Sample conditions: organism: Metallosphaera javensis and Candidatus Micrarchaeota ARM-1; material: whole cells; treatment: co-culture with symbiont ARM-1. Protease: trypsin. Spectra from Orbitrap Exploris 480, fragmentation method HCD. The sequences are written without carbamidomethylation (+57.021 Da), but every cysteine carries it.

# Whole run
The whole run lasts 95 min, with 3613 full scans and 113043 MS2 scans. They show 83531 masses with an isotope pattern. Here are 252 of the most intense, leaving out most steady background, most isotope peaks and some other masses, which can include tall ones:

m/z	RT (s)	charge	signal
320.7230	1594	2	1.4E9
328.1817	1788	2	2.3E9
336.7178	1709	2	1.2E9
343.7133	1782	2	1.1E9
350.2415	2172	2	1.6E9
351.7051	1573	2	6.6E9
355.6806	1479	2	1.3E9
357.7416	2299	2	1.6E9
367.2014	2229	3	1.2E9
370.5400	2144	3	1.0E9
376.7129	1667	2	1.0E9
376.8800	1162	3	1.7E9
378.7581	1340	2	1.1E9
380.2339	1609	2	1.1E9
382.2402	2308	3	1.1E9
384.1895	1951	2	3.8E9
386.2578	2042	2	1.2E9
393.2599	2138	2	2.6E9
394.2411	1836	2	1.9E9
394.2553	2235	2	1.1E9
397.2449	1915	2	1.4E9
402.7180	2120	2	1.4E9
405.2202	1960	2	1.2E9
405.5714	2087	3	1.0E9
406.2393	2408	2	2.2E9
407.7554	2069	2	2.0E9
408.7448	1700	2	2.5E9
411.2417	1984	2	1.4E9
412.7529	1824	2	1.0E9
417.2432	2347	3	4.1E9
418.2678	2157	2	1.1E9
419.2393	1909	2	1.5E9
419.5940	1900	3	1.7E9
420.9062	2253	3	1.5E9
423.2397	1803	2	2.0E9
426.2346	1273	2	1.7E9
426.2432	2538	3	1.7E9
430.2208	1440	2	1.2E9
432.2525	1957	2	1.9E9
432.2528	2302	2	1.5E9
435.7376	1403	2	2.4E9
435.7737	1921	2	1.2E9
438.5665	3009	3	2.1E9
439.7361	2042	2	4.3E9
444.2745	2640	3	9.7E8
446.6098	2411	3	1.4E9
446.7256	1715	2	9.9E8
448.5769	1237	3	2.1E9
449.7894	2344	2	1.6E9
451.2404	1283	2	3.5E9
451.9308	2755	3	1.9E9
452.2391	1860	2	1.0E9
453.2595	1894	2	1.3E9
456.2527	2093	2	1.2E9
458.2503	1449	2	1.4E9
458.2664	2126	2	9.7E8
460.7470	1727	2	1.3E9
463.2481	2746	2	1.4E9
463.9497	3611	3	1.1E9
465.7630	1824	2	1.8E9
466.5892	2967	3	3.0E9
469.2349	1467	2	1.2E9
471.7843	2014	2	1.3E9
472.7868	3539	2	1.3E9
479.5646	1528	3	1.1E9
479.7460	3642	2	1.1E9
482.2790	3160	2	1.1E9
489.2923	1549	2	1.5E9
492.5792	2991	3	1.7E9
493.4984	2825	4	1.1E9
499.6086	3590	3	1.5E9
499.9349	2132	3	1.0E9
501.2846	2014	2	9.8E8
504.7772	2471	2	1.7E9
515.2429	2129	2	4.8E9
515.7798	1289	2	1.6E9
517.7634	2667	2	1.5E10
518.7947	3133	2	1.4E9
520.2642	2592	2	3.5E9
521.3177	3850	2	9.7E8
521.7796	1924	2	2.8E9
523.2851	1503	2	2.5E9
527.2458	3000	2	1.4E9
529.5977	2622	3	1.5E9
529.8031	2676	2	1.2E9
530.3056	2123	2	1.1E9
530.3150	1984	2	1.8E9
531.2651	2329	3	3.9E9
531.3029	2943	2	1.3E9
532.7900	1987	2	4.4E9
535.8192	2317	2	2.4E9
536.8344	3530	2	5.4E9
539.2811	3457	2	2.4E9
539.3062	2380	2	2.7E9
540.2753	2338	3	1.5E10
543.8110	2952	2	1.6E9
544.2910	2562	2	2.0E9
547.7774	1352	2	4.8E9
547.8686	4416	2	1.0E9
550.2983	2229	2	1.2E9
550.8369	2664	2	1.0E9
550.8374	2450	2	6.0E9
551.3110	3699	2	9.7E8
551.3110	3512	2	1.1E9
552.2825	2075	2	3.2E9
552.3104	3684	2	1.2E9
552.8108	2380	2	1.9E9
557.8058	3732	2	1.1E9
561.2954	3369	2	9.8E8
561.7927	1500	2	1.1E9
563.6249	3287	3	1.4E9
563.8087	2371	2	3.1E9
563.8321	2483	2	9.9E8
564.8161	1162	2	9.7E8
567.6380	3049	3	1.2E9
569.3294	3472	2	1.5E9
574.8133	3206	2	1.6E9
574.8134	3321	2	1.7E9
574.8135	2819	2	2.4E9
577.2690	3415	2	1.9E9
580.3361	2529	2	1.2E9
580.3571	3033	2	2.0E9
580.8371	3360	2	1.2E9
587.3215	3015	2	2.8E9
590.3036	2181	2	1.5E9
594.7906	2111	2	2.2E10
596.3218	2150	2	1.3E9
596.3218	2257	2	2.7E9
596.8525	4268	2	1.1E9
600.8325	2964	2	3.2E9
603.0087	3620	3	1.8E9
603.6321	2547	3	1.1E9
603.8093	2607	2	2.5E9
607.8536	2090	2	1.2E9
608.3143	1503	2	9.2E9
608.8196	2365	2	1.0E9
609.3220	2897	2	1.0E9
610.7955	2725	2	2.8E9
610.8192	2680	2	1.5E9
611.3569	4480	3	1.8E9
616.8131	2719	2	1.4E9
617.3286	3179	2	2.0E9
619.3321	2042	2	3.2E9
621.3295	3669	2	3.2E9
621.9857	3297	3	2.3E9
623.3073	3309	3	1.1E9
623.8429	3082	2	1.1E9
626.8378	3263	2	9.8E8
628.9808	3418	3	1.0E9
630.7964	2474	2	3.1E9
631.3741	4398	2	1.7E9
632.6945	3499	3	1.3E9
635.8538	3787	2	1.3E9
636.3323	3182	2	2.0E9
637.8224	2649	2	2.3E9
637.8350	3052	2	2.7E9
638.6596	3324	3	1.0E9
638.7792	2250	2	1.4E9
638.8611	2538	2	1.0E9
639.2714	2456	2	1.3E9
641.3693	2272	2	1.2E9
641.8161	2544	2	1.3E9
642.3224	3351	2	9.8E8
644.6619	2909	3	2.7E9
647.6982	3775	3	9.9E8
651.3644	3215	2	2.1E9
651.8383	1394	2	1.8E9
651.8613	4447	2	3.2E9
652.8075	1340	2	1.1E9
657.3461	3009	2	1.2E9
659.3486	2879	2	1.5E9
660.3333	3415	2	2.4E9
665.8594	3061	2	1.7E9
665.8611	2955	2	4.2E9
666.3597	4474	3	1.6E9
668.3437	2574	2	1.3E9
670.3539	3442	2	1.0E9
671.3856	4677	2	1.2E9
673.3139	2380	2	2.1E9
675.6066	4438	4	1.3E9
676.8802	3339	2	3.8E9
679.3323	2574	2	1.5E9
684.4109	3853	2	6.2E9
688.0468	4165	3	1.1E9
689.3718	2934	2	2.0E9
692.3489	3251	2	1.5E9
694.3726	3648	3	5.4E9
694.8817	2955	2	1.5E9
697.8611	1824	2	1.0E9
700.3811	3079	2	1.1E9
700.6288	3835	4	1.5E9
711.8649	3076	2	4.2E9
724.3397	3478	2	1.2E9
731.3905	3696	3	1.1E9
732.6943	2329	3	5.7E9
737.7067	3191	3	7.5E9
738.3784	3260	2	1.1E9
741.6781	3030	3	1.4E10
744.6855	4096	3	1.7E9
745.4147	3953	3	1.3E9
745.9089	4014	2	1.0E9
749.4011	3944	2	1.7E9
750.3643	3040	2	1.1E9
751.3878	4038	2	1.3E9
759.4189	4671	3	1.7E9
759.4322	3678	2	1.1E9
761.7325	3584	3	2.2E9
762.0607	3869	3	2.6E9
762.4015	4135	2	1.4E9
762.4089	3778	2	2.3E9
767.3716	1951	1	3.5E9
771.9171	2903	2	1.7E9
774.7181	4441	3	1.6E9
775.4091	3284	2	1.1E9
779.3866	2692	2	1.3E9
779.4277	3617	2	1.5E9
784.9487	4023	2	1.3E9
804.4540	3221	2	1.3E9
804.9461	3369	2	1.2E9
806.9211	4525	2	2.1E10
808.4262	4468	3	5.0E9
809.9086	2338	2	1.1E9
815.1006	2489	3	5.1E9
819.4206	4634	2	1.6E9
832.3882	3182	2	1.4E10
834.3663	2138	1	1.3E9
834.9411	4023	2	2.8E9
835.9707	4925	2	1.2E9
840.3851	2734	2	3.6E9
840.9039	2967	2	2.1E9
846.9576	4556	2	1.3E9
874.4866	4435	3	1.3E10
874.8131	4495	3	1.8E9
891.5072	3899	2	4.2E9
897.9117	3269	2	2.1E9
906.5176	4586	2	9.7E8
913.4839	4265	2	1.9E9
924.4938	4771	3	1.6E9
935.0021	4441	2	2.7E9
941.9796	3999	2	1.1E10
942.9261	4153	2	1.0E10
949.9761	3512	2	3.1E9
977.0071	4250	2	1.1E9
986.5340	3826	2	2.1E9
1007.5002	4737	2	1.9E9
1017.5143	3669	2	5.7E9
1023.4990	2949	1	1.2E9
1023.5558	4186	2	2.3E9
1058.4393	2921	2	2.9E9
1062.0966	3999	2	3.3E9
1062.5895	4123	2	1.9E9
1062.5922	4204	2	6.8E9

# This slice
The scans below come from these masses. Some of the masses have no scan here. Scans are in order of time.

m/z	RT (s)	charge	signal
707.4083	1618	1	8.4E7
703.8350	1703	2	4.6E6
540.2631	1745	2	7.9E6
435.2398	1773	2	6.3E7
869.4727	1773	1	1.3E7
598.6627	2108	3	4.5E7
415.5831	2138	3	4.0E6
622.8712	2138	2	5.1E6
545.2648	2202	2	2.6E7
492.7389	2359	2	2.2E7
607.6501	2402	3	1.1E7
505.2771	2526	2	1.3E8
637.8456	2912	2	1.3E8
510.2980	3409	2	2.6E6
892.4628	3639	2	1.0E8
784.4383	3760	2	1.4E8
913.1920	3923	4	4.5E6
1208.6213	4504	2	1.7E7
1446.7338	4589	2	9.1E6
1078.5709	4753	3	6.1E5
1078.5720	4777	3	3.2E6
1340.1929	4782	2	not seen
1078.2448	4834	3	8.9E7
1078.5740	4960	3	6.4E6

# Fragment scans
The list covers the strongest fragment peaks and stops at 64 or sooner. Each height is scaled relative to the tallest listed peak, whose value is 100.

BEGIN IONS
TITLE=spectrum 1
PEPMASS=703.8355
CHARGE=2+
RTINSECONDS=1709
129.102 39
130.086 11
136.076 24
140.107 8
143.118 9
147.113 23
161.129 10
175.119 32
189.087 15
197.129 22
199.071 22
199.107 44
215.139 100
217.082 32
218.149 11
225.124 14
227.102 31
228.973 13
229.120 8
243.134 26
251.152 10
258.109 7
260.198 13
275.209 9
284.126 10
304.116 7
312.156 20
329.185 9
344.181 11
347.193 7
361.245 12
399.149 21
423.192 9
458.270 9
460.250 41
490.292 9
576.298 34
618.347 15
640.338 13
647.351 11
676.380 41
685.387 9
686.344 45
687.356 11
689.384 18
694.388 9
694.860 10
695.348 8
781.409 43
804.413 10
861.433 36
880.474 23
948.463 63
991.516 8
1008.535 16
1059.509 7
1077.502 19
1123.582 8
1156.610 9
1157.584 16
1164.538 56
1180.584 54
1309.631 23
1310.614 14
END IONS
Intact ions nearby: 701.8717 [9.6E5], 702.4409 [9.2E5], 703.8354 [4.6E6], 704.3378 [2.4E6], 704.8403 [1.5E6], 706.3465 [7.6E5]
Fragment ions: y1-H2O at 129.102; y1-NH3 at 130.086; y1 at 147.113; a2 at 215.139; y2 at 218.149; b2-H2O at 225.124; b2 at 243.134; int SES at 304.116; b3-H2O at 312.156; y3-H2O at 329.185; y3 at 347.193; y5 at 576.298; y6 at 689.384; y7 at 804.413; y8 at 861.433; y9 at 948.463; y10 at 1077.502; y11 at 1164.538
Rank 1: ELSESGDITQEAK
Reliability: 99%

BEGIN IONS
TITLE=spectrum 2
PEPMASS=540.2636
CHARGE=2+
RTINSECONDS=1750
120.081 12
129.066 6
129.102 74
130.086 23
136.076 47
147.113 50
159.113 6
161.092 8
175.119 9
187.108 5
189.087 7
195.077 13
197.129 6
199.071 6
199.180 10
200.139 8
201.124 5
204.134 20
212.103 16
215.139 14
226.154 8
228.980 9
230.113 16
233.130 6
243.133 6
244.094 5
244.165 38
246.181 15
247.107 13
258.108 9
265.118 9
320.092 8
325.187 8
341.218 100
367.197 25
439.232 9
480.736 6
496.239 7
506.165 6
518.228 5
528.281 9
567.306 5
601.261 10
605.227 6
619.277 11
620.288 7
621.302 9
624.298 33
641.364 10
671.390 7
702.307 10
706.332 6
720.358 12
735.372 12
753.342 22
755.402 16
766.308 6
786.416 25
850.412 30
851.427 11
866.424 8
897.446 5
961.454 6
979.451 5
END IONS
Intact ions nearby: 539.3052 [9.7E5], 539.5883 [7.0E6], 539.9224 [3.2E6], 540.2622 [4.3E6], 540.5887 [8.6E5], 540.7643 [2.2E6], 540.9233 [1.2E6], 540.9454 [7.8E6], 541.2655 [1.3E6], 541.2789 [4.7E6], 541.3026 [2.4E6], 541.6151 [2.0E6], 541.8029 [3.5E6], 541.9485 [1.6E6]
Fragment ions: y1-H2O at 129.102; y1-NH3 at 130.086; y1 at 147.113; b2-H2O at 212.103; b2 at 230.113; y2 at 246.181; y8-H2O^2 at 480.736; y6-CH4SO at 671.390; y7-CH4SO at 786.416; y7 at 850.412
Rank 1: TQDGM(ox)WVVK
Reliability: 99%

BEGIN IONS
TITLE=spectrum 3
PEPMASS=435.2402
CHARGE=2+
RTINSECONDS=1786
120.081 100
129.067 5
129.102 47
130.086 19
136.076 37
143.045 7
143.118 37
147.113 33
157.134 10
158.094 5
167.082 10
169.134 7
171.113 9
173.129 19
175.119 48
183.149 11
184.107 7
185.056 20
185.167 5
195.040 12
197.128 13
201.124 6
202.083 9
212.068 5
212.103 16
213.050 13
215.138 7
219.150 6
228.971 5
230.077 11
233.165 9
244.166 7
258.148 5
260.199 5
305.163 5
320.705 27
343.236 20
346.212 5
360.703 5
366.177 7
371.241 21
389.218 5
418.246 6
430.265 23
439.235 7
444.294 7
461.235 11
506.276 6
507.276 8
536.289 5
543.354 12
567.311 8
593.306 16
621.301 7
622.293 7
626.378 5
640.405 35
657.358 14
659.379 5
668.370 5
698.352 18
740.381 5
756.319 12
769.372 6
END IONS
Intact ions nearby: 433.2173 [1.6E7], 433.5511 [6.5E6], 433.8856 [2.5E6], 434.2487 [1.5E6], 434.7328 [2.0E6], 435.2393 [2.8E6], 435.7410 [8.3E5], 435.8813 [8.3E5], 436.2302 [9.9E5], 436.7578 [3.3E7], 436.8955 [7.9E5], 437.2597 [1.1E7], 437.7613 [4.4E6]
Fragment ions: y1-H2O at 129.102; y1-NH3 at 130.086; y1 at 147.113; a2 at 202.083; b2-H2O at 212.068; b2-NH3 at 213.050; b2 at 230.077; y6^2 at 320.705; y3 at 343.236; y4 at 430.265; y5 at 543.354; y6 at 640.405
Rank 1: DNPLSPVK
Reliability: 98%

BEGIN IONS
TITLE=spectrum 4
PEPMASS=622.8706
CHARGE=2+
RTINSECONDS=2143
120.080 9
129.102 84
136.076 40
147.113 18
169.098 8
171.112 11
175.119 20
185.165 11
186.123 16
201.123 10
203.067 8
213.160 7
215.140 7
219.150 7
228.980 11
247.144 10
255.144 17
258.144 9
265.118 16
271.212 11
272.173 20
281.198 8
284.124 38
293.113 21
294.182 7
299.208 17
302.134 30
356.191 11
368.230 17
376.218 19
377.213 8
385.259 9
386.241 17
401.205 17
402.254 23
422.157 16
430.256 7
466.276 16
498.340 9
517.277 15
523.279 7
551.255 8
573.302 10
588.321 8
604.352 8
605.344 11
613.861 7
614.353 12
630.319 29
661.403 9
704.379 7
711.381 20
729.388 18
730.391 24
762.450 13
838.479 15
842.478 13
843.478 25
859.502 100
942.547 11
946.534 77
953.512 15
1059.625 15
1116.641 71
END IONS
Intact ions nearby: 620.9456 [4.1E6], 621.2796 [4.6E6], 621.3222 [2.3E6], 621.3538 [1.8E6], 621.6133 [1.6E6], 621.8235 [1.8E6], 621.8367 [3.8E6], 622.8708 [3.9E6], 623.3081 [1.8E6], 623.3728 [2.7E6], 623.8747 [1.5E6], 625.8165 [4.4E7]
Fragment ions: immonium Y at 136.076; b2-NH3 at 169.098; int GI at 171.112; y1 at 175.119; b2 at 186.123; int IS at 201.123; y2-NH3 at 255.144; int GIS at 258.144; int TY at 265.118; a3 at 271.212; y2 at 272.173; b3-H2O at 281.198; b3 at 299.208; b4-H2O at 368.230; y3 at 385.259; b4 at 386.241; y7^2 at 430.256; y4 at 498.340; parent-H2O^2 at 613.861; parent-NH3^2 at 614.353; y5 at 661.403; b7-H2O at 729.388; y6 at 762.450; b8-H2O at 842.478; y7 at 859.502; y8 at 946.534; y9 at 1059.625; y10 at 1116.641
Rank 1: KGISPTYIIPR
Reliability: 99%

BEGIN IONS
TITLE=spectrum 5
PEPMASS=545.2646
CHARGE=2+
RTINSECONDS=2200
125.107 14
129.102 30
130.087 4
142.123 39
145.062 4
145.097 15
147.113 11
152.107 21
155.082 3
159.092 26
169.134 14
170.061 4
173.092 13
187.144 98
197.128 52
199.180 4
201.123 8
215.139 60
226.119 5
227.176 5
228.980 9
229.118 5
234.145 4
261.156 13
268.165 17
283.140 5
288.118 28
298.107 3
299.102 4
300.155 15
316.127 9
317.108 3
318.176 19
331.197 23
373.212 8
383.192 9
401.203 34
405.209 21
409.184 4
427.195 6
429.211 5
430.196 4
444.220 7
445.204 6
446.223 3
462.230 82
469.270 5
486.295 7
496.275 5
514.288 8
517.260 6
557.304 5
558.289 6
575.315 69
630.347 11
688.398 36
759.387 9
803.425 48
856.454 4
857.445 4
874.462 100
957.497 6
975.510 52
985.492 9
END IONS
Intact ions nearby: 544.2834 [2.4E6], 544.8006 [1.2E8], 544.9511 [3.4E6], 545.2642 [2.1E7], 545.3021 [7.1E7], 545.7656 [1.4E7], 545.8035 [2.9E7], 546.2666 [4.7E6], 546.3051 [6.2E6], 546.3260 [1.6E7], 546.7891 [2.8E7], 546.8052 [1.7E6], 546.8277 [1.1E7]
Fragment ions: y1-H2O at 129.102; y1-NH3 at 130.087; b2 at 145.062; y1 at 147.113; immonium W at 159.092; y2 at 234.145; y3 at 331.197; y4 at 446.223; y5 at 517.260; y6 at 630.347; y7 at 759.387
Rank 1: GSWELADPSK
Reliability: 90%

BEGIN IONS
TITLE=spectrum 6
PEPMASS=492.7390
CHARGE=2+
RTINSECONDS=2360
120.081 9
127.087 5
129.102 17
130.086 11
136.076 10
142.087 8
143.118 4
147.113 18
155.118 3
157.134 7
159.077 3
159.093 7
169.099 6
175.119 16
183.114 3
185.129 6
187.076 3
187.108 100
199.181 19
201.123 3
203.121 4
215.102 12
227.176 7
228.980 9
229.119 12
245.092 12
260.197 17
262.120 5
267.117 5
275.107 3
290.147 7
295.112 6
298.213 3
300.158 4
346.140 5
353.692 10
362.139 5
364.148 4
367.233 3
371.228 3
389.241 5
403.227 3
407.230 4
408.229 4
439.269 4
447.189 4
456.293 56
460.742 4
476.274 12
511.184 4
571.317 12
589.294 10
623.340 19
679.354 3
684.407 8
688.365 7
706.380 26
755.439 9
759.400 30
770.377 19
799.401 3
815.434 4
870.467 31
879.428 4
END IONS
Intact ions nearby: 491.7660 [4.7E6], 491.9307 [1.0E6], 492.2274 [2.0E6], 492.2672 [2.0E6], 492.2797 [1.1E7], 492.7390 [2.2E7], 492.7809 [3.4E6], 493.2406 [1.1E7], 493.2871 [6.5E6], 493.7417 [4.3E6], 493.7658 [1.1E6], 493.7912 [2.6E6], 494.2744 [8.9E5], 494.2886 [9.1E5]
Fragment ions: immonium F at 120.081; y1-H2O at 129.102; y1-NH3 at 130.086; y1 at 147.113; a2 at 187.108; b2 at 215.102; y2 at 260.197; int FSE-H2O at 346.140; b3 at 362.139; int FSE at 364.148; y3-H2O at 371.228; y3 at 389.241; parent-CH4SO^2 at 460.742; y4 at 476.274; int M(ox)FSE at 511.184; y5 at 623.340; y6-CH4SO at 706.380; y6 at 770.377
Rank 1: DVM(ox)FSELK
Reliability: 99%

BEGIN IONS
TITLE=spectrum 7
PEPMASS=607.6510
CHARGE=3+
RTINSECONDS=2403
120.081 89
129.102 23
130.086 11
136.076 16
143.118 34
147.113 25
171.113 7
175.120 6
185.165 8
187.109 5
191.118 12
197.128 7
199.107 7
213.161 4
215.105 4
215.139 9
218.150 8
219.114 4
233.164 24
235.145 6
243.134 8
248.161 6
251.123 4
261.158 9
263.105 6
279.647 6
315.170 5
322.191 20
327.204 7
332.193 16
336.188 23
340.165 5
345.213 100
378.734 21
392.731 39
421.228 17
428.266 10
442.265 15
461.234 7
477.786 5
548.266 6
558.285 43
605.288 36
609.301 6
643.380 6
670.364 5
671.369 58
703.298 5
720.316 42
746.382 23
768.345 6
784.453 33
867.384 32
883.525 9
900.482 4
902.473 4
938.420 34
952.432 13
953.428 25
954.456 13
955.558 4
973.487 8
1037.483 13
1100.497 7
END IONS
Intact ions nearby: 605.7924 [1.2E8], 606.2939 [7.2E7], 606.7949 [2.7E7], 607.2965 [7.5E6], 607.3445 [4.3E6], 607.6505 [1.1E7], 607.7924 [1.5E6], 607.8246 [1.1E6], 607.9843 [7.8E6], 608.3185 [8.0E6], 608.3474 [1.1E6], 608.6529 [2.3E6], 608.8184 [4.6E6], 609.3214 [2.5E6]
Fragment ions: immonium F at 120.081; y1-H2O at 129.102; y1-NH3 at 130.086; int VA-CO at 143.118; y1 at 147.113; int VA at 171.113; int LV-CO at 185.165; int AF-CO at 191.118; int LV at 213.161; y2 at 218.150; int AF at 219.114; a2 at 251.123; int FD at 263.105; b4^2 at 279.647; y3 at 332.193; b5^2 at 336.188; b6^2 at 392.731; b3 at 421.228; b7^2 at 442.265; y4 at 461.234; b8^2 at 477.786; y5 at 548.266; b4 at 558.285; y6 at 605.288; b5 at 671.369; y7 at 720.316; b6 at 784.453; y8 at 867.384; b7 at 883.525; y9 at 938.420; y10 at 1037.483
Rank 1: MFK(me)HILVAFDGSENAK
Reliability: 85%
Other contenders: another sequence or form, probability 15%

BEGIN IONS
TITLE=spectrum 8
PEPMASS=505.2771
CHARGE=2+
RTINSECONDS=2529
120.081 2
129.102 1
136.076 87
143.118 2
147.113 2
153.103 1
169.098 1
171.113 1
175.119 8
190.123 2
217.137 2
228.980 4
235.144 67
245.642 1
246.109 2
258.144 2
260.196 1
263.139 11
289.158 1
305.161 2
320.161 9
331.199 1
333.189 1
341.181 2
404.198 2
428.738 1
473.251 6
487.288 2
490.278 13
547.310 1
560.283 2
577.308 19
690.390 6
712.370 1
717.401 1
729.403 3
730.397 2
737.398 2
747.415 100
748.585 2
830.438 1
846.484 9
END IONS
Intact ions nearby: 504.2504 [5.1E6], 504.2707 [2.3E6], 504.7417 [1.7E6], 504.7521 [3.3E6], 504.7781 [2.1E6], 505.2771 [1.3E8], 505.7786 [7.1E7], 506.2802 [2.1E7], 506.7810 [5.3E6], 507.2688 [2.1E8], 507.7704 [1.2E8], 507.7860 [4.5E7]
Fragment ions: immonium F at 120.081; immonium Y at 136.076; int GL-CO at 143.118; int PA at 169.098; int GL at 171.113; y1 at 175.119; a2 at 235.144; y4^2 at 245.642; int GLS at 258.144; b2 at 263.139; y5^2 at 289.158; y2-NH3 at 305.161; b3 at 320.161; y4-NH3 at 473.251; y4 at 490.278; y5-NH3 at 560.283; y5 at 577.308; y6 at 690.390; y7-H2O at 729.403; y7 at 747.415; y8 at 846.484
Rank 1: YVGLSPAFR
Reliability: 99%

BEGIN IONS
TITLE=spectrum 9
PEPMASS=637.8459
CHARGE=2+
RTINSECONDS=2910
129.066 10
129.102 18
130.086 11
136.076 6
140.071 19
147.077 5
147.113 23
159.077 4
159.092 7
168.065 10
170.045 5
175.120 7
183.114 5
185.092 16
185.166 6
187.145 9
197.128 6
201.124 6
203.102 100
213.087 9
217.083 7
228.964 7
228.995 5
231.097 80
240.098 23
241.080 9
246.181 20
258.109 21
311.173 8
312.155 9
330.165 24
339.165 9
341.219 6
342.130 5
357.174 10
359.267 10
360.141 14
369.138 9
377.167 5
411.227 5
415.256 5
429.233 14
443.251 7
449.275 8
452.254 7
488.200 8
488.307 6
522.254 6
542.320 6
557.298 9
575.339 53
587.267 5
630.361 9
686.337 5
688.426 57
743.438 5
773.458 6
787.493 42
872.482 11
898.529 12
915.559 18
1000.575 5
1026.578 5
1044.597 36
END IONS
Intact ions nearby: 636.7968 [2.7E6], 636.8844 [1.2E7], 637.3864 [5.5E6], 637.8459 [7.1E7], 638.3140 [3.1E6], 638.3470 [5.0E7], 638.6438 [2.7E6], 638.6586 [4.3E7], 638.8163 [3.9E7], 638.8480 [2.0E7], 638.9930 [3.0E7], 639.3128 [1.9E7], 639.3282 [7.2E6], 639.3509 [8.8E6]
Fragment ions: y1-H2O at 129.102; y1-NH3 at 130.086; y1 at 147.113; int IS-H2O at 183.114; int IS at 201.124; a2 at 203.102; b2-H2O at 213.087; int SE at 217.083; b2 at 231.097; int EQ-H2O at 240.098; y2 at 246.181; int EQ at 258.109; int ISE-H2O at 312.155; int ISE at 330.165; int QVI at 341.219; b3-H2O at 342.130; y3 at 359.267; b3 at 360.141; int VISE at 429.233; int ISEI at 443.251; y8-H2O^2 at 449.275; b4 at 488.200; y4 at 488.307; y5 at 575.339; b5 at 587.267; y6 at 688.426; y7 at 787.493; y8-NH3 at 898.529; y8 at 915.559; y9-H2O at 1026.578; y9 at 1044.597
Rank 1: TEEQVISEIVK
Reliability: 99%

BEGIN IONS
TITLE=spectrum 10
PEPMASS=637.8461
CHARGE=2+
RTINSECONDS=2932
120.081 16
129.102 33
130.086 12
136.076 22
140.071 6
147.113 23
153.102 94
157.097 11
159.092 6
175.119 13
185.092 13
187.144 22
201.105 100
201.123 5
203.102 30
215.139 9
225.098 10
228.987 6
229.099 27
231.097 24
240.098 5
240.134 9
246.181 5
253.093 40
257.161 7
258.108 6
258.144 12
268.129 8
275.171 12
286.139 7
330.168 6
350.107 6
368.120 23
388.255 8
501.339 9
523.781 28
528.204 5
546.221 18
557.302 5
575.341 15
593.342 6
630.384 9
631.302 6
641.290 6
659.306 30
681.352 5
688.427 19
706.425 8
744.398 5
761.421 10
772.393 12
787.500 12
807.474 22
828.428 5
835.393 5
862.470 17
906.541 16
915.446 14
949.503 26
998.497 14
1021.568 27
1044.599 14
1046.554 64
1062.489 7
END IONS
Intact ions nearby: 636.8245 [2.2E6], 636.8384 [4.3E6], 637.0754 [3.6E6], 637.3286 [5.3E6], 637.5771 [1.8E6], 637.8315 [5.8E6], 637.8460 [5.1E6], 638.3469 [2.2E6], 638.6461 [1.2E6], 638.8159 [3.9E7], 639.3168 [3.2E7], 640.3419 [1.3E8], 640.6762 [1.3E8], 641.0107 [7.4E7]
The same precursor as scan 9 and at about the same time. Recurring here: that scan's b2, y1, y2, y5, y6, y7 and y9.
Fragment ions: y1-H2O at 129.102; y1-NH3 at 130.086; y1 at 147.113; a2 at 203.102; b2 at 231.097; y2 at 246.181; y5 at 575.341; y6 at 688.427; y7 at 787.500; y9 at 1044.599
Rank 1: TEEQVISEIVK
Reliability: 90%

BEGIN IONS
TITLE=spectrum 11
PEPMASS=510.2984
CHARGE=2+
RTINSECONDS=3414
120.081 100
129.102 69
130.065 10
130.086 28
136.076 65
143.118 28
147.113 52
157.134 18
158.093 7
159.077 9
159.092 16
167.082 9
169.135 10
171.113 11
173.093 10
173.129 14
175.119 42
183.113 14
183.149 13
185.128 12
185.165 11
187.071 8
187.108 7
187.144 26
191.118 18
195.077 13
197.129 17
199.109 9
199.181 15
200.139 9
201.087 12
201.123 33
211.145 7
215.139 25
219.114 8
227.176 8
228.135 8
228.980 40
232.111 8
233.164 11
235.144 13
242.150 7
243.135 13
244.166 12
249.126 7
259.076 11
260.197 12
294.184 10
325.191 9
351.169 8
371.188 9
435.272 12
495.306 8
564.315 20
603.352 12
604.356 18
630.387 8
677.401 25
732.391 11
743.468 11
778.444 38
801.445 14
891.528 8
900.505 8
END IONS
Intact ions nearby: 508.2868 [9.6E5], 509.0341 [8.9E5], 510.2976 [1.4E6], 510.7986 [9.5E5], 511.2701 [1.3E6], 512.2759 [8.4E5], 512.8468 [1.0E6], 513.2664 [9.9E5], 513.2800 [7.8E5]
Fragment ions: immonium F at 120.081; y1-NH3 at 158.093; y1 at 175.119; b3 at 242.150; b4-H2O at 325.191; y3 at 435.272; y4 at 564.315; y5 at 677.401; b7 at 732.391; y6 at 778.444; y7 at 891.528
Rank 1: GALTLEFIR
Reliability: 99%

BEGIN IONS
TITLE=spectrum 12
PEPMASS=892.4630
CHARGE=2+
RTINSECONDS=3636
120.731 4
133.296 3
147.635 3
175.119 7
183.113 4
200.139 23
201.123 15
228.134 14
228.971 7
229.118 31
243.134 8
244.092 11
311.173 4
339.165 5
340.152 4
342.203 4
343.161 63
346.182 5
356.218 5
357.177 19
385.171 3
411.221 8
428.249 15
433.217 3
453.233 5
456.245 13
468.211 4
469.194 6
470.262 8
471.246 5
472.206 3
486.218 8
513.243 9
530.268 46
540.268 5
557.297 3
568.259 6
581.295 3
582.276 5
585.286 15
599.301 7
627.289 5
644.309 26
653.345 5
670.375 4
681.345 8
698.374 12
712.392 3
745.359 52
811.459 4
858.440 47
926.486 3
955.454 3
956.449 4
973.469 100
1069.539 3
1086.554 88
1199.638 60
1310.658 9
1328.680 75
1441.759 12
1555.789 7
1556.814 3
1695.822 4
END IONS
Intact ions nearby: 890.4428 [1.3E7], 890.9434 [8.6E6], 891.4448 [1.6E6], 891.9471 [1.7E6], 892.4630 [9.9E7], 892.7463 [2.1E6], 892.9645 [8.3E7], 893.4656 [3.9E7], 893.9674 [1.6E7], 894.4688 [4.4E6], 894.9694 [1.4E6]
Fragment ions: y1 at 175.119; int NI-CO at 200.139; a2 at 201.123; int NI at 228.134; b2 at 229.118; int IE at 243.134; int EN at 244.092; int ENI-H2O at 339.165; int LLD at 342.203; b3 at 343.161; y3 at 346.182; int IEL at 356.218; int ENI at 357.177; a4 at 428.249; y4 at 433.217; b4 at 456.245; int NIEL at 470.262; int ELLD at 471.246; int ENIE at 486.218; y5-NH3 at 513.243; y5 at 530.268; b5-NH3 at 568.259; b5 at 585.286; y6-NH3 at 627.289; y6 at 644.309; a6 at 670.375; b6-NH3 at 681.345; b6 at 698.374; y7 at 745.359; b7 at 811.459; y8 at 858.440; b8 at 926.486; y9-H2O at 955.454; y9-NH3 at 956.449; y9 at 973.469; y10 at 1086.554; y11 at 1199.638; y12-H2O at 1310.658; y12 at 1328.680; y13 at 1441.759
Rank 1: VENIELLDITNPSGNR
Reliability: 99%

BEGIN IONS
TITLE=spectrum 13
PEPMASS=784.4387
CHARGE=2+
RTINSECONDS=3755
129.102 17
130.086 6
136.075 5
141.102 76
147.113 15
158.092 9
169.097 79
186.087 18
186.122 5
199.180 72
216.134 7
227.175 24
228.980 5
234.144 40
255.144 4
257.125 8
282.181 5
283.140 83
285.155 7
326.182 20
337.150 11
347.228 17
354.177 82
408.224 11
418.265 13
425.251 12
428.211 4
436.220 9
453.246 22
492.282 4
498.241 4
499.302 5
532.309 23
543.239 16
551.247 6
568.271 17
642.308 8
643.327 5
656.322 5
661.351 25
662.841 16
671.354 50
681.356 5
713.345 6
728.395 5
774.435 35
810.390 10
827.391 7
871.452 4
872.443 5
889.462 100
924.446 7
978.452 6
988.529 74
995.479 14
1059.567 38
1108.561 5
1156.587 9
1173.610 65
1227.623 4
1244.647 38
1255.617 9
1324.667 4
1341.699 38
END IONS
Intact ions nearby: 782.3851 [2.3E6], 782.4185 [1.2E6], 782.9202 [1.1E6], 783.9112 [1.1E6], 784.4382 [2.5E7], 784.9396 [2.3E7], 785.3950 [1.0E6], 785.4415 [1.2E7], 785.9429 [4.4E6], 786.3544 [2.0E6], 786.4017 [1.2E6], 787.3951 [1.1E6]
Fragment ions: y1-H2O at 129.102; y1-NH3 at 130.086; int PA-CO at 141.102; y1 at 147.113; int AN-CO at 158.092; int PA at 169.097; int AN at 186.087; a2 at 199.180; y2-H2O at 216.134; b2 at 227.175; y2 at 234.144; int ANA at 257.125; int LPA at 282.181; int PAN at 283.140; int NAV at 285.155; y3 at 347.228; int PANA at 354.177; y4 at 418.265; int LENA at 428.211; int PANAV at 453.246; b5-NH3 at 492.282; y5 at 532.309; int PANAVD at 568.271; y6 at 661.351; y13-NH3^2 at 662.841; y13^2 at 671.354; y7 at 774.435; y8-H2O at 871.452; y8-NH3 at 872.443; y8 at 889.462; y9 at 988.529; y10 at 1059.567; y11-NH3 at 1156.587; y11 at 1173.610; y12-NH3 at 1227.623; y12 at 1244.647; y13-NH3 at 1324.667; y13 at 1341.699
Rank 1: LLPANAVDLENALSK
Reliability: 99%

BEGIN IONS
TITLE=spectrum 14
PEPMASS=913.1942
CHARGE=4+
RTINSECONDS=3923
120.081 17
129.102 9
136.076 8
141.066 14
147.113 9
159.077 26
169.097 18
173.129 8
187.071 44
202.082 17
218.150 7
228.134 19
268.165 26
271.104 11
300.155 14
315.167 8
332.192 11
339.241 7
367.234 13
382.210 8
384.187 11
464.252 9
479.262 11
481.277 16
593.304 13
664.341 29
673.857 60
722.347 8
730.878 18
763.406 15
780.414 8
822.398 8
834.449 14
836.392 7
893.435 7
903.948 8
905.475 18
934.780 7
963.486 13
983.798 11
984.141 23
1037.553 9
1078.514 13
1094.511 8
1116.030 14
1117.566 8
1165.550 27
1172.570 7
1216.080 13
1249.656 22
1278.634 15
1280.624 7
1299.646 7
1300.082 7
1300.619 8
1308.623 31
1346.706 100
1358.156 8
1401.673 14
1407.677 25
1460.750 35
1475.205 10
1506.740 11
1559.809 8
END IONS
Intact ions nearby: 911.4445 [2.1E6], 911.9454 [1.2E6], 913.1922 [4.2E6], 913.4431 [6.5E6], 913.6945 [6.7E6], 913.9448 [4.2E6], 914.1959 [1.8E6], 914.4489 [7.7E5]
Fragment ions: immonium F at 120.081; y1-H2O at 129.102; immonium Y at 136.076; y1 at 147.113; a2 at 159.077; b2 at 187.071; int NS at 202.082; y2 at 218.150; int IN at 228.134; b3 at 300.155; y3-NH3 at 315.167; y3 at 332.192; y7^2 at 382.210; y4 at 479.262; y5 at 593.304; y6 at 664.341; y7 at 763.406; y15^2 at 822.398; y8 at 834.449; y26^3 at 934.780; y9 at 963.486; y27^3 at 983.798; y27^3 13C at 984.141; y10 at 1078.514; y20^2 at 1116.030; y11 at 1165.550; y21^2 at 1172.570; y22^2 at 1216.080; y12 at 1278.634; y24^2 at 1308.623; y25^2 at 1358.156; y26^2 at 1401.673; y13 at 1407.677; y27^2 at 1475.205; y14 at 1506.740
Rank 1: GEINSSIFSVGQSLGHTEYHVELSDEAVANFNAK
Reliability: 99%

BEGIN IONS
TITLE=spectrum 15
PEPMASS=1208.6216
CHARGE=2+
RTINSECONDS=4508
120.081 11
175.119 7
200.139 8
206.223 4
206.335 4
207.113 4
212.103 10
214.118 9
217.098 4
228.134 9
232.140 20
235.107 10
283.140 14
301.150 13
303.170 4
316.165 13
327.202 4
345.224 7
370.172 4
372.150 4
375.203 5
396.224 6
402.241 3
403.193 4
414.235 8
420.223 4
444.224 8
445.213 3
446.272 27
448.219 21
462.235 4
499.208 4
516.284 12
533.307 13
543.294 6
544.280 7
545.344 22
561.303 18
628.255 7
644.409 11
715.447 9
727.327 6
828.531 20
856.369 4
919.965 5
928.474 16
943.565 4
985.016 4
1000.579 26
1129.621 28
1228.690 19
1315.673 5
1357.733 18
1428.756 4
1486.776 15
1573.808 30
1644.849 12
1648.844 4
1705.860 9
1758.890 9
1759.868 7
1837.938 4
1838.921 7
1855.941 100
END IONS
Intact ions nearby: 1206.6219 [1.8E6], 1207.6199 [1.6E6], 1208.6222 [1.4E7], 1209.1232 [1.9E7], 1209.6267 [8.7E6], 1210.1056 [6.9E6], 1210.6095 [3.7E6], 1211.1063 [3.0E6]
Fragment ions: immonium F at 120.081; y1 at 175.119; int NL-CO at 200.139; a2 at 207.113; int PN at 212.103; int VN at 214.118; b2-H2O at 217.098; int NL at 228.134; y2 at 232.140; b2 at 235.107; int PNA at 283.140; int SVN at 301.150; b3-H2O at 316.165; int VNL at 327.202; y3 at 345.224; int PNAS at 370.172; int LPNA at 396.224; int SVNL at 414.235; a4 at 420.223; y4 at 446.272; b4 at 448.219; a5 at 533.307; b5-H2O at 543.294; b5-NH3 at 544.280; y5 at 545.344; b5 at 561.303; int PNASEE at 628.255; y6 at 644.409; y7 at 715.447; y8 at 828.531; y18-NH3^2 at 919.965; y18^2 at 928.474; y9 at 943.565; y19^2 at 985.016; y10 at 1000.579; y11 at 1129.621; y12 at 1228.690; y13 at 1357.733; y14 at 1486.776; y15 at 1573.808; y16 at 1644.849; y17 at 1758.890; y18-H2O at 1837.938; y18-NH3 at 1838.921; y18 at 1855.941
Rank 1: FSVNLPNASEEVEGDLAVVTIGR
Reliability: 99%

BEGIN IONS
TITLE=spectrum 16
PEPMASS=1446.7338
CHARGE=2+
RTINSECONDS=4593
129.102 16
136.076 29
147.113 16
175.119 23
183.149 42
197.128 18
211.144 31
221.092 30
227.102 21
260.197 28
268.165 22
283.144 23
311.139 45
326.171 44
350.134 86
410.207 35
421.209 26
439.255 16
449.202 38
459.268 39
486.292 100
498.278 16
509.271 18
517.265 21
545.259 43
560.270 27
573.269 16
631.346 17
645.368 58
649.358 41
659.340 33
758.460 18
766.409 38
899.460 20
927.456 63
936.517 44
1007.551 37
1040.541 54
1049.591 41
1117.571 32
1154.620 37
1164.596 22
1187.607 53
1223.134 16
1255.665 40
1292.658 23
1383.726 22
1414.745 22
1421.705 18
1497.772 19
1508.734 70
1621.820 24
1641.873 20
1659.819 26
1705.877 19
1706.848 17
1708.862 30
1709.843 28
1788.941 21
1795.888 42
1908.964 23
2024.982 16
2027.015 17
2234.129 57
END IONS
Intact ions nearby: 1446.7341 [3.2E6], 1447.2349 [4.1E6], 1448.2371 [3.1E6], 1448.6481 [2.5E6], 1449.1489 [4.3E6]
Fragment ions: none made
Rank 1: unknown

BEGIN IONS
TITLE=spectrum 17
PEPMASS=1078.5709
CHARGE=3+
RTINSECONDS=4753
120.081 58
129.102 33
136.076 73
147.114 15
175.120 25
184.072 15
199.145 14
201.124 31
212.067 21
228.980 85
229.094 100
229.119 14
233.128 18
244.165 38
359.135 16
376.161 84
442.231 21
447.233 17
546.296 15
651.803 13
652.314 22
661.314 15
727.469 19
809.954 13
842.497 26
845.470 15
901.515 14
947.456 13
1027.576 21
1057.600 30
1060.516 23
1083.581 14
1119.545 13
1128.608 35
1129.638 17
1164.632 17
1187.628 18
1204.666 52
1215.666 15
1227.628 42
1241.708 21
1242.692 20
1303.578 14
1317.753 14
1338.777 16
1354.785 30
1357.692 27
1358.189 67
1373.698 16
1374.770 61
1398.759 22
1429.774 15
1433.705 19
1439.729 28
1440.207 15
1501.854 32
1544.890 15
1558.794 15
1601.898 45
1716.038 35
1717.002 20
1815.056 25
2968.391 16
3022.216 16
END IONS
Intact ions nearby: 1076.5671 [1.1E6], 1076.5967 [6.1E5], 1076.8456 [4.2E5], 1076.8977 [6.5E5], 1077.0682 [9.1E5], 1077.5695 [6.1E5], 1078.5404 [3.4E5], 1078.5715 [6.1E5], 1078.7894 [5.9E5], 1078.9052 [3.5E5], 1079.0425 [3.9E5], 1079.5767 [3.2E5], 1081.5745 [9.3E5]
Fragment ions: immonium F at 120.081; y1-H2O at 129.102; y1 at 147.114; b2-NH3 at 212.067; b2 at 229.094; y2 at 244.165; b3-NH3 at 359.135; b3 at 376.161; y6 at 727.469; y7 at 842.497; y9 at 1027.576; y11 at 1241.708; y23-NH3^2 at 1242.692; y12 at 1354.785; y26^2 at 1429.774; y13 at 1501.854; y16 at 1815.056
Rank 1: NNFLDENVSDATVVTLFLLTNAN(deam)ELLKPK
Reliability: 85%
Other contenders: another sequence or form, probability 15%

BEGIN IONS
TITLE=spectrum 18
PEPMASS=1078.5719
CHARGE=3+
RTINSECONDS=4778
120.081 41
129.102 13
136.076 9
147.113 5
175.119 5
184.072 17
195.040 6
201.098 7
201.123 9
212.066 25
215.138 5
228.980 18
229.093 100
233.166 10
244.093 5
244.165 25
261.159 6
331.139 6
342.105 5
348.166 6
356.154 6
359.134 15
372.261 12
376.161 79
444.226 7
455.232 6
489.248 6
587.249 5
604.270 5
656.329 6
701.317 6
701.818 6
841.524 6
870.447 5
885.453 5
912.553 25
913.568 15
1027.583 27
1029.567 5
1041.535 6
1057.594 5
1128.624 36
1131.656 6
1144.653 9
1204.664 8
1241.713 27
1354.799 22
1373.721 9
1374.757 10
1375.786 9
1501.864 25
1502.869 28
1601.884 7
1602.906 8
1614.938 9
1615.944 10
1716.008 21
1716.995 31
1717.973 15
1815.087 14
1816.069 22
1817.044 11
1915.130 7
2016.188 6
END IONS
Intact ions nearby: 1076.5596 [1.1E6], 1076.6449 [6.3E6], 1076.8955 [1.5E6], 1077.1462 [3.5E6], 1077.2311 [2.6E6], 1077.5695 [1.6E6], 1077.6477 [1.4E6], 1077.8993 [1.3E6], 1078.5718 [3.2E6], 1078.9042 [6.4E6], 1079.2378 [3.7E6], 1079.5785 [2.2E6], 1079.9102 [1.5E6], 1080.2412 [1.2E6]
The same precursor as scan 17 and at about the same time. A modification may sit on another residue here, which would move the fragments between the two sites. Recurring here: that scan's b3, y1, y2, y9, y11, y12, y13 and y16.
Fragment ions: immonium F at 120.081; y1-H2O at 129.102; y1 at 147.113; a2 at 201.098; int TV at 201.123; b2-NH3 at 212.066; int TL at 215.138; b2 at 229.093; int FL-CO at 233.166; int EN at 244.093; y2 at 244.165; int FL at 261.159; a3 at 348.166; b3-NH3 at 359.134; y3 at 372.261; b3 at 376.161; b4 at 489.248; b5-NH3 at 587.249; b5 at 604.270; y7 at 841.524; y8 at 912.553; y9 at 1027.583; y10 at 1128.624; y21^2 at 1144.653; y11 at 1241.713; y12 at 1354.799; y13 at 1501.864; y13 13C at 1502.869; y14 at 1614.938; y14 13C at 1615.944; y15 at 1716.008; y16 at 1815.087
Rank 1: NNFLDENVSDATVVTLFLLTN(deam)ANELLKPK
Reliability: 98%

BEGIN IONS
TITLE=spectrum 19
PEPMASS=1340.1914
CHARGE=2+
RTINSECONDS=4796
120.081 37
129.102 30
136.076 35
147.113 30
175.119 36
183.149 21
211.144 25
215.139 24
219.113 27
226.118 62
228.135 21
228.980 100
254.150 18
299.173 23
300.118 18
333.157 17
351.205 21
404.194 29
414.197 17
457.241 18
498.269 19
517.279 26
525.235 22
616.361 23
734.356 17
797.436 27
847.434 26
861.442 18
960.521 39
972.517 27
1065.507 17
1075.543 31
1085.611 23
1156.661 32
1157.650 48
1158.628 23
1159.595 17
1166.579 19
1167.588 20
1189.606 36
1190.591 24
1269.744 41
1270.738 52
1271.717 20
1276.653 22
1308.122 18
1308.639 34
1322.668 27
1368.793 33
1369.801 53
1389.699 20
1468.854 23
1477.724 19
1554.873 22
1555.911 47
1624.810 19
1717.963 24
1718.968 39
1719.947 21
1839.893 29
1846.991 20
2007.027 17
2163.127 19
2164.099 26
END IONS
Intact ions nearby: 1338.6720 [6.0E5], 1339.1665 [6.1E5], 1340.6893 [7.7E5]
Fragment ions: immonium Y at 136.076; y1 at 175.119; b2 at 215.139; y5 at 616.361; y8 at 972.517; y9 at 1085.611; y10 at 1156.661; y11 at 1269.744; y11 13C at 1270.738; y12 at 1368.793; y12 13C at 1369.801; y14 at 1554.873; y15 at 1717.963; y15 13C at 1718.968
Rank 1: ITMPETCQYSVVLAIENLWLAAR picked at isotope +1
Reliability: 65%
Other contenders: ITMPETCQ(deam)YSVVLAIENLWLAAR, probability 20%; another sequence or form, probability 15%
The 1 Da shift has two readings: isotope or deamidation.

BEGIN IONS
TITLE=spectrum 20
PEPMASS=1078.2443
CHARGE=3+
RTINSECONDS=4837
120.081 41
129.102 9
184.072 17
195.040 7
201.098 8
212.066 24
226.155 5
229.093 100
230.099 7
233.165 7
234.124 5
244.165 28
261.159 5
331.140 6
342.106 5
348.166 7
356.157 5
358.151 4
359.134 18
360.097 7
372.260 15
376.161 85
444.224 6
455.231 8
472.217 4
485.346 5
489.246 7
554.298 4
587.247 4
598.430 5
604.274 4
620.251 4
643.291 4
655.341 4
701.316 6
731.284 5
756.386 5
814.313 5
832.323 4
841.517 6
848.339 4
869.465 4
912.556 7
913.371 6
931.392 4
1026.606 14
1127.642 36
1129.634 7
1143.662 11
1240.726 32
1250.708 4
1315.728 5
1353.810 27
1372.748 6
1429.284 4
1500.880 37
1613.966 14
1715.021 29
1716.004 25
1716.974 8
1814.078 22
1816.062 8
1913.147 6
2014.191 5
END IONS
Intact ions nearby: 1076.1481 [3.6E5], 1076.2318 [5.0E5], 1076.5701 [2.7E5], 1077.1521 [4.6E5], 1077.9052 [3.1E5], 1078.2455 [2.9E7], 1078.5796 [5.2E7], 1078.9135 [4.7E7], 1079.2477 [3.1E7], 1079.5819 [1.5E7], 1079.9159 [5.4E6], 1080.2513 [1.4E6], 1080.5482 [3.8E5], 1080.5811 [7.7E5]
Relative to scan 17, the neutral mass is about 0.98 Da lighter. The peaks in common include scan 17's b2, b3 and y2. Moved by the same mass: that scan's y7 to 841.517, y9 to 1026.606, y11 to 1240.726, y12 to 1353.810, y13 to 1500.880.
Fragment ions: immonium F at 120.081; y1-H2O at 129.102; a2 at 201.098; b2-NH3 at 212.066; y2-H2O at 226.155; b2 at 229.093; b2 13C at 230.099; int FL-CO at 233.165; y2 at 244.165; int FL at 261.159; a3 at 348.166; b3-H2O at 358.151; b3-NH3 at 359.134; y3 at 372.260; b3 at 376.161; b4-NH3 at 472.217; y4 at 485.346; b4 at 489.246; b5-NH3 at 587.247; y5 at 598.430; b5 at 604.274; y7 at 841.517; y8 at 912.556; y9 at 1026.606; y10 at 1127.642; y11 at 1240.726; y23^2 at 1250.708; y12 at 1353.810; y25^2 at 1372.748; y26^2 at 1429.284; y13 at 1500.880; y14 at 1613.966; y15 at 1715.021; y16 at 1814.078; y17 at 1913.147; y18 at 2014.191
Rank 1: NNFLDENVSDATVVTLFLLTNANELLKPK
Reliability: 99%

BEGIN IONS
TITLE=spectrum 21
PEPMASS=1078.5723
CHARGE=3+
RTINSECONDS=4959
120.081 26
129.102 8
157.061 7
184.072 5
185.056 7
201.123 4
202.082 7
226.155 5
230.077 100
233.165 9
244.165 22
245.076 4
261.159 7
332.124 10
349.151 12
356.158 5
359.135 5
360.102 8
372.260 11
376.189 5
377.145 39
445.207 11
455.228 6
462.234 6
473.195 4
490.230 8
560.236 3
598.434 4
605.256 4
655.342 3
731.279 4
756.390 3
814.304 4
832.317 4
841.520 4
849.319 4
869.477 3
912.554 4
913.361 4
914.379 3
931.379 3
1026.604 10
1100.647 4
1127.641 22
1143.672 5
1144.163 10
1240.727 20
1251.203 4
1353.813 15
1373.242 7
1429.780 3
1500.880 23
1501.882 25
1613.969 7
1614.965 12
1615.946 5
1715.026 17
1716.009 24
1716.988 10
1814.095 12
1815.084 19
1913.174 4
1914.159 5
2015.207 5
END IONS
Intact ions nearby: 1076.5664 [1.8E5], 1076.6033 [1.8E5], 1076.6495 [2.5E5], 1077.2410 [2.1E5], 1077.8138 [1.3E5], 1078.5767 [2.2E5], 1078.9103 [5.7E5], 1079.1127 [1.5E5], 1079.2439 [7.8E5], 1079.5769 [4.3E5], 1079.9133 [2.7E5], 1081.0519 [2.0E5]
The same precursor as scan 18, but 3 min later. A modification may sit on another residue here, which would move the fragments between the two sites. The peaks in common include scan 18's y2, y3, y7 and y8.
Fragment ions: immonium F at 120.081; y1-H2O at 129.102; int TV at 201.123; a2 at 202.082; y2-H2O at 226.155; b2 at 230.077; int FL-CO at 233.165; y2 at 244.165; int DE at 245.076; int FL at 261.159; a3 at 349.151; b3-H2O at 359.135; y3 at 372.260; int N(deam)FL at 376.189; b3 at 377.145; a4 at 462.234; b4-NH3 at 473.195; b4 at 490.230; y5 at 598.434; b5 at 605.256; y7 at 841.520; y8 at 912.554; y9 at 1026.604; y20^2 at 1100.647; y10 at 1127.641; y21^2 at 1144.163; y11 at 1240.727; y12 at 1353.813; y13 at 1500.880; y13 13C at 1501.882; y14 at 1613.969; y14 13C at 1614.965; y15 at 1715.026; y16 at 1814.095; y16 13C at 1815.084; y17 at 1913.174
Rank 1: NN(deam)FLDENVSDATVVTLFLLTNANELLKPK
Reliability: 55%
Other contenders: N(deam)NFLDENVSDATVVTLFLLTNANELLKPK, probability 40%
Localization is not certain.

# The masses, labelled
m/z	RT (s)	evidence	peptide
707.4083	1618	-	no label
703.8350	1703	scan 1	ELSESGDITQEAK
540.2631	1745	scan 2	TQDGM(ox)WVVK
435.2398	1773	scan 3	DNPLSPVK
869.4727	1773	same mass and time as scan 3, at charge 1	DNPLSPVK
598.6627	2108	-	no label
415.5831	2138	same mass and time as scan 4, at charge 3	KGISPTYIIPR
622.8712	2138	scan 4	KGISPTYIIPR
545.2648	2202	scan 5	GSWELADPSK
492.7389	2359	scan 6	DVM(ox)FSELK
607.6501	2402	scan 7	MFK(me)HILVAFDGSENAK
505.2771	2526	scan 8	YVGLSPAFR
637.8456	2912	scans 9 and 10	TEEQVISEIVK
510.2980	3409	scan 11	GALTLEFIR
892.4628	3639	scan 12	VENIELLDITNPSGNR
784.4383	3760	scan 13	LLPANAVDLENALSK
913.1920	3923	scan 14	GEINSSIFSVGQSLGHTEYHVELSDEAVANFNAK
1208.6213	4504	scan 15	FSVNLPNASEEVEGDLAVVTIGR
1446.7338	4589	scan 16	no label
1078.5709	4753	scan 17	NNFLDENVSDATVVTLFLLTNAN(deam)ELLKPK
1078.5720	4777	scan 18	NNFLDENVSDATVVTLFLLTN(deam)ANELLKPK
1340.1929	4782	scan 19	ITMPETCQYSVVLAIENLWLAAR picked at isotope +1 (uncertain)
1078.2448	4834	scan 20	NNFLDENVSDATVVTLFLLTNANELLKPK
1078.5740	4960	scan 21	NN(deam)FLDENVSDATVVTLFLLTNANELLKPK (site uncertain)